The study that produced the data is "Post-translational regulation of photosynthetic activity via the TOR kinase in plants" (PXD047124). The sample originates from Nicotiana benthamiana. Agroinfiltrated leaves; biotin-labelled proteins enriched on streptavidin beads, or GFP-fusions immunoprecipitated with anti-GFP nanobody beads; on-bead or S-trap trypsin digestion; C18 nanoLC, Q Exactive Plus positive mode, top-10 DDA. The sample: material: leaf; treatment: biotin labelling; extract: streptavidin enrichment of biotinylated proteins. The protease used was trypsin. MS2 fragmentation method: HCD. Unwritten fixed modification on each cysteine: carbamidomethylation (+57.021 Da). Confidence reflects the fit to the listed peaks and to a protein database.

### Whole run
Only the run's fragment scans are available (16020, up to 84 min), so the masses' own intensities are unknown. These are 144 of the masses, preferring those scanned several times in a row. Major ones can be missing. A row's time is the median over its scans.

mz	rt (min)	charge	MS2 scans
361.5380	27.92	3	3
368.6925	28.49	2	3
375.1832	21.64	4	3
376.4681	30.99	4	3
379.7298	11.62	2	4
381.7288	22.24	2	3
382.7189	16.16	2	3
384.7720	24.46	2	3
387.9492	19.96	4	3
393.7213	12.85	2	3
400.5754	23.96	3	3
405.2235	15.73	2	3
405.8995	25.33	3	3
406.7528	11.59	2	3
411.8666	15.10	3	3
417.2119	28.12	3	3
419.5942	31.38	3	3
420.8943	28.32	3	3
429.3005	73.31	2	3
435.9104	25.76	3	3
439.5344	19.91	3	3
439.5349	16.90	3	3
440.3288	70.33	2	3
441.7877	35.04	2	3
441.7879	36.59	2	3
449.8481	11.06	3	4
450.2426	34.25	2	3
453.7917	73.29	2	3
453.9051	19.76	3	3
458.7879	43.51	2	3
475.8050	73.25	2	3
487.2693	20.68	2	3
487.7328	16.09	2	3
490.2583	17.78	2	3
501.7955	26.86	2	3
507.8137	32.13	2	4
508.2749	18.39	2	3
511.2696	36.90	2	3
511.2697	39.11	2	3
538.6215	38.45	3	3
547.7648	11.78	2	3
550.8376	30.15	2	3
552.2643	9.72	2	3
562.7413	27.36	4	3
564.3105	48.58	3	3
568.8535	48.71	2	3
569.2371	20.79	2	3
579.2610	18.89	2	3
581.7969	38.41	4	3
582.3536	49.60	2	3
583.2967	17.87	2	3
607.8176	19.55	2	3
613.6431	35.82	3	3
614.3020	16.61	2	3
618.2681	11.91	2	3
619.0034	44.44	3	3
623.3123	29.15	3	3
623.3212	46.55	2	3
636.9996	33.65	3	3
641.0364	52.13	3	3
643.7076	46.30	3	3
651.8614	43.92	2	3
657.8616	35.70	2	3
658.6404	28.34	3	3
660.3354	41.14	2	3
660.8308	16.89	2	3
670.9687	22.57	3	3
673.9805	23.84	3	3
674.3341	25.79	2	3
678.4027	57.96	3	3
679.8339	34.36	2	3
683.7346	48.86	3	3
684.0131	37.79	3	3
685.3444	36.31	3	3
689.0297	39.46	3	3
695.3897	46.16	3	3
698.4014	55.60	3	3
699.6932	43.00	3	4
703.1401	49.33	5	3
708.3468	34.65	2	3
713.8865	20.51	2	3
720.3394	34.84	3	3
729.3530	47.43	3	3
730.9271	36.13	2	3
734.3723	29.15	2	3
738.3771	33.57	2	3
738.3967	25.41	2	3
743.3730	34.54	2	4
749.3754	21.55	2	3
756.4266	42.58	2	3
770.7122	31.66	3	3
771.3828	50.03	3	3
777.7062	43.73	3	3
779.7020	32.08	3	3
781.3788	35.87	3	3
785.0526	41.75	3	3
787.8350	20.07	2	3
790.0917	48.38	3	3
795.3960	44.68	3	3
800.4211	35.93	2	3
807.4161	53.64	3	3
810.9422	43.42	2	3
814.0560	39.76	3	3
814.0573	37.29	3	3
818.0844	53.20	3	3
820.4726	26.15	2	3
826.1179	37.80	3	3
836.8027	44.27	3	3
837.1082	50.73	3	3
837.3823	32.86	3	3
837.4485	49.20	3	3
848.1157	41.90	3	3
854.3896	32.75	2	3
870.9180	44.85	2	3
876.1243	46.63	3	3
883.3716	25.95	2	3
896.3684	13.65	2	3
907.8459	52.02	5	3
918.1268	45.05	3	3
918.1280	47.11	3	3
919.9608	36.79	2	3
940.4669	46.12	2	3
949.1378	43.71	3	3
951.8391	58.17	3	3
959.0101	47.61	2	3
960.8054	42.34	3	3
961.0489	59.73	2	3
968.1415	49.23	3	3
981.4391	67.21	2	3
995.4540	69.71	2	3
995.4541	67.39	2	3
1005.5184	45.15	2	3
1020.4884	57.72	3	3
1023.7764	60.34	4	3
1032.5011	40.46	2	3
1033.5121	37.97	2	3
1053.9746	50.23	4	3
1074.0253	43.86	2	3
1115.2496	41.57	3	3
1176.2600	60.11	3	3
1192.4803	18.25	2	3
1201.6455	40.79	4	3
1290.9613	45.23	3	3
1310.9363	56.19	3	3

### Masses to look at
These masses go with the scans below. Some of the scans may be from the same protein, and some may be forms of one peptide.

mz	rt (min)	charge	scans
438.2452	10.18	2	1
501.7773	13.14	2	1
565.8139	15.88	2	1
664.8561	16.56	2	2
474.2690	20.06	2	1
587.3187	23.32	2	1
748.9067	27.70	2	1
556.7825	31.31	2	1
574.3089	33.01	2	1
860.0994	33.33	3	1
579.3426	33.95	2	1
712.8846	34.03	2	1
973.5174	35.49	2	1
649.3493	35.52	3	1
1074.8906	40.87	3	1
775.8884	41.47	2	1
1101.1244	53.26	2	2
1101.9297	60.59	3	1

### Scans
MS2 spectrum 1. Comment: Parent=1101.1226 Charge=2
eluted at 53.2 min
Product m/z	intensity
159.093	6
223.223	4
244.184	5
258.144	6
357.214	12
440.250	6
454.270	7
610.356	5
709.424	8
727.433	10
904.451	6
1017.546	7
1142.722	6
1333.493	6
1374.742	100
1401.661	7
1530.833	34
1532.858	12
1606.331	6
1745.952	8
Interpreted peaks: 904.451: y(8), 1017.546: y(9) +L, 1374.742: y(12) +PFL, 1530.833: y(14) +GV, 258.144: b(3) +VSA, 357.214: b(4) +V, 727.433: b(8), 709.424: b(8)-H2O
First choice: VSAVVTLGVPFLLTGPETFPR selected as M+1 90%

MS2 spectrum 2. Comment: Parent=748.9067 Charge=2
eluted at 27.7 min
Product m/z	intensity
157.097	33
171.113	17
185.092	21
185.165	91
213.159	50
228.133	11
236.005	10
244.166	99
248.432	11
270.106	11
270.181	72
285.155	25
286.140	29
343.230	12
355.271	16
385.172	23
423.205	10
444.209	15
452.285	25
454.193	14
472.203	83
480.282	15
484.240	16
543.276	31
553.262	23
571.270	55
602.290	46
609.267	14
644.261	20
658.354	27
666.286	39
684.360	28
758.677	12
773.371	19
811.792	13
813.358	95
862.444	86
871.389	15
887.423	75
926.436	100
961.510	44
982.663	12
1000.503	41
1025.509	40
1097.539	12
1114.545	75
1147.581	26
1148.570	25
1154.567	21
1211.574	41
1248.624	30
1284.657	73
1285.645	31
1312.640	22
Interpreted peaks: 244.166: y(2) +PK, 343.230: y(3) +V, 658.354: y(6) +SNN, 773.371: y(7) +D, 887.423: y(8) +N, 444.209: y(8)++, 1000.503: y(9) +L, 1114.545: y(10) +N, 1284.657: y(12) +GL, 213.159: b(2) +LV, 270.181: b(3) +G, 1154.567: b(11), 1097.539: y(10)-NH3, 480.282: b(5)-NH3, 185.165: a(2), 285.155: int. GLN
First choice: LVGLNLNDSNNVPK 99%
Probably co-isolated: SPTGEVIFGGETM[Oxidation]R/2 at m/z 748.86, with 185.092: b(2), 286.140: b(3), 472.203: b(5), 571.270: b(6), 609.267: y(5), 666.286: y(6), 813.358: y(7), 926.436: y(8), 1025.509: y(9), 1211.574: y(11)

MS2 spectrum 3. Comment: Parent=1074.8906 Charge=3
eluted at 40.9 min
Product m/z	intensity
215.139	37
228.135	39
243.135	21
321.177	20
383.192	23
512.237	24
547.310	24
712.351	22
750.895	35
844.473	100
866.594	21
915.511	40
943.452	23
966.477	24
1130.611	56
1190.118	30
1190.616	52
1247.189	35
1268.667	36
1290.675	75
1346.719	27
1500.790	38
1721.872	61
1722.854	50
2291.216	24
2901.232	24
Interpreted peaks: 547.310: y(5), 844.473: y(8) +PSI, 915.511: y(9) +A, 1130.611: y(12) +GSA, 1500.790: y(16), 750.895: y(16)++, 1190.118: y(25)++, 1346.719: y(28)++ +LSI, 243.135: b(2) +LE, 1721.872: b(17), 512.237: b(5)-H2O, 712.351: b(7)-H2O, 215.139: a(2), 228.135: int. VQ, 1190.616: y(25)++ M+1
First choice: LEESALSIAESVQHGGLPATTGSAAPSILETGK selected as M+1 90%

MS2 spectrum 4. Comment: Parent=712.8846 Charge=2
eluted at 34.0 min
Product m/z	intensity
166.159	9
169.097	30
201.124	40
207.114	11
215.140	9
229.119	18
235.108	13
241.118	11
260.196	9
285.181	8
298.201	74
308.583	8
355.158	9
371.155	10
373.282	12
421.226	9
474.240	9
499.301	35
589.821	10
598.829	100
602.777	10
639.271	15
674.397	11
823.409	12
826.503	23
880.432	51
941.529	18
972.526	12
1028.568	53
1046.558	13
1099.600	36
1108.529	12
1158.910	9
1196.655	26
Interpreted peaks: 260.196: y(2) +LK, 373.282: y(3) +L, 826.503: y(7), 941.529: y(8) +D, 1028.568: y(9) +S, 1099.600: y(10) +A, 1196.655: y(11) +P, 598.829: y(11)++, 229.119: b(2) +DL, 589.821: y(11)-H2O++, 201.124: a(2), 169.097: int. PA, 371.155: int. PASD
First choice: DLPASDNPELLLK 99%

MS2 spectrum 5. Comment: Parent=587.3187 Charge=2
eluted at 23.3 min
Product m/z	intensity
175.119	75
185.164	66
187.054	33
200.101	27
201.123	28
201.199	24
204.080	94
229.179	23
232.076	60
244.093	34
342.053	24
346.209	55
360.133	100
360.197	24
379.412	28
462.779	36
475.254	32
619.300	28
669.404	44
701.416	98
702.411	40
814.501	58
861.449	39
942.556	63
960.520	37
Interpreted peaks: 346.209: y(4), 475.254: y(5) +E, 701.416: y(7) +LL, 814.501: y(8) +I, 942.556: y(9) +Q, 232.076: b(2) +CA, 360.133: b(3) +Q, 201.123: y(2)-NH3, 462.779: y(9)-H2O++, 204.080: a(2), 200.101: int. AQ
First choice: CAQILLEAGAK 99%

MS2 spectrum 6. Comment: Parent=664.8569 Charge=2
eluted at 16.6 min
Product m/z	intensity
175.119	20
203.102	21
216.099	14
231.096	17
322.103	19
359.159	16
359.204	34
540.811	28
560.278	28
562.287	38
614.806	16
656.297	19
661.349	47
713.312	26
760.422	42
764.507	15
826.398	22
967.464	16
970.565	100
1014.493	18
Interpreted peaks: 562.287: y(6), 661.349: y(7) +V, 760.422: y(8) +V, 970.565: y(10) +PI, 231.096: b(2) +TE, 359.159: b(3) +Q, 540.811: y(11)-H2O++, 203.102: a(2)
First choice: TEQPIVVGGETAK 90%

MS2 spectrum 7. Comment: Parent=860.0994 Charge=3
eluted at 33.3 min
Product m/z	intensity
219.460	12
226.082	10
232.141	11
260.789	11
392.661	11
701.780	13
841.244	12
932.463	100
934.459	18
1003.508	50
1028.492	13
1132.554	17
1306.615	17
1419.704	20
Interpreted peaks: 932.463: y(9), 1003.508: y(10) +A, 1132.554: y(11) +E, 1306.615: y(13) +SS, 1419.704: y(14) +L, 226.082: b(3)-NH3, 1028.492: b(11)-H2O
First choice: NGATTVTTVNSILSSEAPTEQAATSK 60%

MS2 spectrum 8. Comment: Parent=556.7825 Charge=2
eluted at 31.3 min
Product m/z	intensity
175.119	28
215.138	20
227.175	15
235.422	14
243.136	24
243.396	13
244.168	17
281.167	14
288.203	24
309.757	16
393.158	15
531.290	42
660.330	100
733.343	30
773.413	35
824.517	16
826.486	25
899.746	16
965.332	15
Interpreted peaks: 175.119: y(1) +R, 288.203: y(2) +I, 531.290: y(4) +EN, 660.330: y(5) +E, 773.413: y(6) +I, 215.138: int. IE-CO, 227.175: int. II, 243.136: int. IE
First choice: [Gln->pyro-Glu]-QDIIEENIR 99%

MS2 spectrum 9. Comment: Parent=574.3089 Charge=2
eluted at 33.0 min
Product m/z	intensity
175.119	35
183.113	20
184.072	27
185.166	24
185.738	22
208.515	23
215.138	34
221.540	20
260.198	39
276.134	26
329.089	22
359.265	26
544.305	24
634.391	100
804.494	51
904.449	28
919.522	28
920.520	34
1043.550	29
Interpreted peaks: 260.198: y(2) +LK, 359.265: y(3) +V, 634.391: y(5) +FQ, 804.494: y(7) +GL, 919.522: y(8) +D
First choice: NNDGLFQVLK 99%

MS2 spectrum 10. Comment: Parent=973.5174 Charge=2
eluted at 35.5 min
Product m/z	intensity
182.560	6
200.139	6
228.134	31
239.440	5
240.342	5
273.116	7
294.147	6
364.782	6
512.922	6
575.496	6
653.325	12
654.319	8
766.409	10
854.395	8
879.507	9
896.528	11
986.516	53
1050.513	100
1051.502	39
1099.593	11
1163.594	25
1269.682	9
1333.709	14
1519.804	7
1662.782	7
Interpreted peaks: 294.147: y(2) +M[Oxidation]K, 654.319: y(6), 854.395: y(8) +AE, 1050.513: y(10) +PV, 1163.594: y(11) +I, 1333.709: y(13) +GL, 228.134: b(2) +LN, 896.528: b(9), 986.516: y(10)-CH4SO, 1099.593: y(11)-CH4SO, 653.325: b(7)-NH3, 766.409: b(8)-NH3, 879.507: b(9)-NH3, 200.139: a(2)
First choice: LNLSGQGLIPVAEVSSSM[Oxidation]K 90%

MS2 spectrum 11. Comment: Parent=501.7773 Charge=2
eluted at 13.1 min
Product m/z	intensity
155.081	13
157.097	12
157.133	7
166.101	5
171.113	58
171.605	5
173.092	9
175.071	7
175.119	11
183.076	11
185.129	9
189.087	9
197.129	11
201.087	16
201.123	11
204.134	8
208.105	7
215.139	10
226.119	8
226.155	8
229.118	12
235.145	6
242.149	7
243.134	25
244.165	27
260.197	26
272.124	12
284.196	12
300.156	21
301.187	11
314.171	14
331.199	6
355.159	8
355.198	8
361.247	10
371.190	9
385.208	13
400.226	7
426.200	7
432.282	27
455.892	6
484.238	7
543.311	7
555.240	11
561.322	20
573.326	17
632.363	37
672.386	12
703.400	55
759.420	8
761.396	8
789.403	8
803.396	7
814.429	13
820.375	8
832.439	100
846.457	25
Interpreted peaks: 260.197: y(2) +IK, 361.247: y(3) +T, 432.282: y(4) +A, 561.322: y(5) +E, 632.363: y(6) +A, 703.400: y(7) +A, 832.439: y(8) +E, 171.113: b(2) +AV, 300.156: b(3) +E, 371.190: b(4) +A, 543.311: y(5)-H2O, 814.429: y(8)-H2O, 155.081: int. AT-H2O, 173.092: int. AT, 183.076: int. EA-H2O, 197.129: int. TI-H2O, 201.087: int. EA, 201.123: int. VE-CO, 215.139: int. TI, 229.118: int. VE, 272.124: int. EAA
First choice: AVEAAEATIK 99%

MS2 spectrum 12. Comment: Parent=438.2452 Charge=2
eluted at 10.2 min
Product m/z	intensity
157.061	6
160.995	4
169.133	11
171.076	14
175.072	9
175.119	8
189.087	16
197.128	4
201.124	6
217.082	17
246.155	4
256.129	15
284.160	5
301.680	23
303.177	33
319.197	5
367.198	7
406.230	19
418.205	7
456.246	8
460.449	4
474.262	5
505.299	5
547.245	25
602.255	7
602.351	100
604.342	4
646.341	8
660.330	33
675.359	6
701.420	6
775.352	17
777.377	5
Interpreted peaks: 319.197: y(3) +TAK, 406.230: y(4) +S, 505.299: y(5) +V, 602.351: y(6) +P, 301.680: y(6)++, 701.420: y(7) +V, 175.072: b(2) +SS, 201.124: y(2)-NH3, 157.061: b(2)-H2O, 256.129: b(3)-H2O, 169.133: int. VP-CO, 171.076: int. ST-H2O, 189.087: int. ST, 197.128: int. VP, 284.160: int. SVP, 456.246: int. PVSTA
First choice: SSVPVSTAK 99%

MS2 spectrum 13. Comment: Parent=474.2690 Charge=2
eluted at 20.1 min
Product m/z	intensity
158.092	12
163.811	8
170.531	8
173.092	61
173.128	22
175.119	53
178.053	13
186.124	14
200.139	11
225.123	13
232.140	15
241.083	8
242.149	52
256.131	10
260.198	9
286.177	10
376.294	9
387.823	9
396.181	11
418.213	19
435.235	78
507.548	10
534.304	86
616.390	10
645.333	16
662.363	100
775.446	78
Interpreted peaks: 175.119: y(1) +R, 435.235: y(3) +PY, 534.304: y(4) +V, 662.363: y(5) +Q, 775.446: y(6) +L, 173.092: b(2) +TA, 286.177: b(3) +L, 158.092: y(1)-NH3, 418.213: y(3)-NH3, 645.333: y(5)-NH3, 242.149: int. LQ
First choice: TALQVPYR 99%

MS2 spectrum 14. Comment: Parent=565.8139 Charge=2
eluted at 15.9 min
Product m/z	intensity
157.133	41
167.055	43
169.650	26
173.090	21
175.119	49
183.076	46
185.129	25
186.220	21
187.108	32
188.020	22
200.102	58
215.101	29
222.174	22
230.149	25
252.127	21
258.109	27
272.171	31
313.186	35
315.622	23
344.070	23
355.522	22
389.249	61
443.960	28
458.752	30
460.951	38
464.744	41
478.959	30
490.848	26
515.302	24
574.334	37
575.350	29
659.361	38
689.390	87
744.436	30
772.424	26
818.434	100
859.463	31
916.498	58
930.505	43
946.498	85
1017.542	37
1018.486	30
Interpreted peaks: 175.119: y(1) +R, 389.249: y(3) +LT, 575.350: y(5) +SV, 689.390: y(6) +N, 818.434: y(7) +E, 946.498: y(8) +Q, 1017.542: y(9) +A, 185.129: b(2) +LA, 313.186: b(3) +Q, 464.744: y(8)-H2O++, 157.133: a(2)
First choice: LAQENSVLTR 99%

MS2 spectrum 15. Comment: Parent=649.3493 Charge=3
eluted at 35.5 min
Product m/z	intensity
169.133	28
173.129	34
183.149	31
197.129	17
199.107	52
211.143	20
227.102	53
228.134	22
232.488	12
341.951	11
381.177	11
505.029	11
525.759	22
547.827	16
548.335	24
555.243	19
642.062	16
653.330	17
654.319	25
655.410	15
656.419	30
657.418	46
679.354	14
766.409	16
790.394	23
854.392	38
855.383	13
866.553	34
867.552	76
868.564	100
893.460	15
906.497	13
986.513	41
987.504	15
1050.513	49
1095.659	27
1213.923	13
The same neutral mass as scan 10, in a different charge state and at about the same time. The peaks in common include that scan's b(2), y(6), y(8) and y(10).
Interpreted peaks: 381.177: y(3) +SM[Oxidation]K, 555.243: y(5) +SS, 654.319: y(6) +V, 854.392: y(8) +AE, 1050.513: y(10) +PV, 525.759: y(10)++, 228.134: b(2) +LN, 790.394: y(8)-CH4SO, 986.513: y(10)-CH4SO, 653.330: b(7)-NH3, 766.409: b(8)-NH3
First choice: LNLSGQGLIPVAEVSSSM[Oxidation]K 90%

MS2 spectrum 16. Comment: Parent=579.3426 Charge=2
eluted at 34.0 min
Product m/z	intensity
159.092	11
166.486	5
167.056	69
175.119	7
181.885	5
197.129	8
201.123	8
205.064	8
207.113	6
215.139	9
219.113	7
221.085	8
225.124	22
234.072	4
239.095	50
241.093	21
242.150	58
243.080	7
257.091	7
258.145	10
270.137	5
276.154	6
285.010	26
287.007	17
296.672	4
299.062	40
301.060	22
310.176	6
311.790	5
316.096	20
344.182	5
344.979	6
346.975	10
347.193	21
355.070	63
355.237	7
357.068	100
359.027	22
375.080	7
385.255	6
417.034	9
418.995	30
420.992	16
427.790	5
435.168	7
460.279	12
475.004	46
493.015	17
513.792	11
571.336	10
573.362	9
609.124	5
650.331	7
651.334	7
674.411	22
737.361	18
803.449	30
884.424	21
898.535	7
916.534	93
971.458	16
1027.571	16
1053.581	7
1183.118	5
Interpreted peaks: 276.154: y(2) +EK, 347.193: y(3) +A, 460.279: y(4) +L, 573.362: y(5) +L, 674.411: y(6) +T, 803.449: y(7) +E, 916.534: y(8) +L, 242.150: b(2) +LQ, 355.237: b(3) +L, 258.145: y(2)-H2O, 898.535: y(8)-H2O, 1027.571: y(9)-NH3, 513.792: y(9)-H2O++, 225.124: b(2)-NH3, 344.182: int. LET
First choice: LQLETLLAEK 99%

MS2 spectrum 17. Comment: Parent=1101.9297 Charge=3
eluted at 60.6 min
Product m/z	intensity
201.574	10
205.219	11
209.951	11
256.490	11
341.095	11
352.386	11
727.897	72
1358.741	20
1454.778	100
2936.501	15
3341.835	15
Interpreted peaks: 1454.778: y(14), 727.897: y(14)++, 1358.741: b(13)
First choice: STFVSSLLPLLAEYSLQPPVTDAQSIVSNVK 60%

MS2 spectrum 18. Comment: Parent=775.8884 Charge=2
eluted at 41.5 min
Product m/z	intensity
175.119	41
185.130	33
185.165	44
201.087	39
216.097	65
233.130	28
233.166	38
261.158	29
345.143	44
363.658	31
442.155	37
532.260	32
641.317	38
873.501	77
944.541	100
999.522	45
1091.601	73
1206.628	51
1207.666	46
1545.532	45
Interpreted peaks: 873.501: y(8), 944.541: y(9) +A, 1091.601: y(10) +F, 1206.628: y(11) +D, 216.097: b(3) +SGA, 345.143: b(4) +E, 442.155: b(5)-H2O, 185.130: int. LA, 201.087: int. AE
First choice: SGAEDFASLANELVK 90%

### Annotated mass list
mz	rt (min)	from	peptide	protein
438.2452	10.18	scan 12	SSVPVSTAK	Uncharacterized protein LOC104211536 (A0A1U7UXK9)
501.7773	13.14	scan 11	AVEAAEATIK	Uncharacterized protein LOC104232558 isoform X1 (A0A1U7X336)
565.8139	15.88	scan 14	LAQENSVLTR	Uncharacterized protein LOC104211536 (A0A1U7UXK9)
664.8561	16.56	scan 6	TEQPIVVGGETAK	API1
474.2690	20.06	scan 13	TALQVPYR	EH1.1
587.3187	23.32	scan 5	CAQILLEAGAK	Ankyrin repeat domain containing protein 2 (A0A0A7EAV4)
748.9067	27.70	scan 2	LVGLNLNDSNNVPK	Uncharacterized protein LOC104232558 isoform X1 (A0A1U7X336)
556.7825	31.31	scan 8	[Gln->pyro-Glu]-QDIIEENIR	Uncharacterized protein LOC104232558 isoform X1 (A0A1U7X336)
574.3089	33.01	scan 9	NNDGLFQVLK	Uncharacterized protein LOC104232558 isoform X1 (A0A1U7X336)
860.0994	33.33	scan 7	NGATTVTTVNSILSSEAPTEQAATSK (uncertain)	API1, if the peptide is right
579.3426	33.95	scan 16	LQLETLLAEK	Uncharacterized protein LOC104211536 (A0A1U7UXK9)
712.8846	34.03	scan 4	DLPASDNPELLLK	API1
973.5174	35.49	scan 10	LNLSGQGLIPVAEVSSSM[Oxidation]K	Uncharacterized protein LOC104232558 isoform X1 (A0A1U7X336)
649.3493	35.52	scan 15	LNLSGQGLIPVAEVSSSM[Oxidation]K	Uncharacterized protein LOC104232558 isoform X1 (A0A1U7X336)
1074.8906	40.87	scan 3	LEESALSIAESVQHGGLPATTGSAAPSILETGK selected as M+1	Uncharacterized protein LOC104246216 (A0A1U7YAY6)
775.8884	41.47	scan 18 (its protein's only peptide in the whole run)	SGAEDFASLANELVK	Uncharacterized protein LOC107786215 (A0AC58STH2) (rests on one peptide)
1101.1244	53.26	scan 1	VSAVVTLGVPFLLTGPETFPR selected as M+1	EH1.1
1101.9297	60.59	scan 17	STFVSSLLPLLAEYSLQPPVTDAQSIVSNVK (uncertain)	Uncharacterized protein LOC104232558 isoform X1 (A0A1U7X336), if the peptide is right

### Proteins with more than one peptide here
- Scans 1 and 13: 2 peptides of Epoxide hydrolase (EH1.1, T1VY78, Nicotiana benthamiana). These scans cover residues 118-138 and 223-230 of its 311 residues.
- Scans 2, 8, 9, 10, 11 and 15: 5 peptides of Uncharacterized protein LOC104232558 isoform X1 (LOC104232558, A0A1U7X336, Nicotiana sylvestris). These scans cover residues 12-45, 193-211 and 279-287 of its 758 residues. Scan 17 may belong here too.
- Scans 4 and 6: 2 peptides of AvrPto-interacting protein 1 (API1, A0A1P8SF08, Nicotiana benthamiana). These scans cover residues 410-422 and 557-569 of its 935 residues. Scan 7 may belong here too.
- Scans 12, 14 and 16: 3 peptides of Uncharacterized protein LOC104211536 (LOC104211536, A0A1U7UXK9, Nicotiana sylvestris). These scans cover residues 115-123, 351-360 and 363-372 of its 453 residues.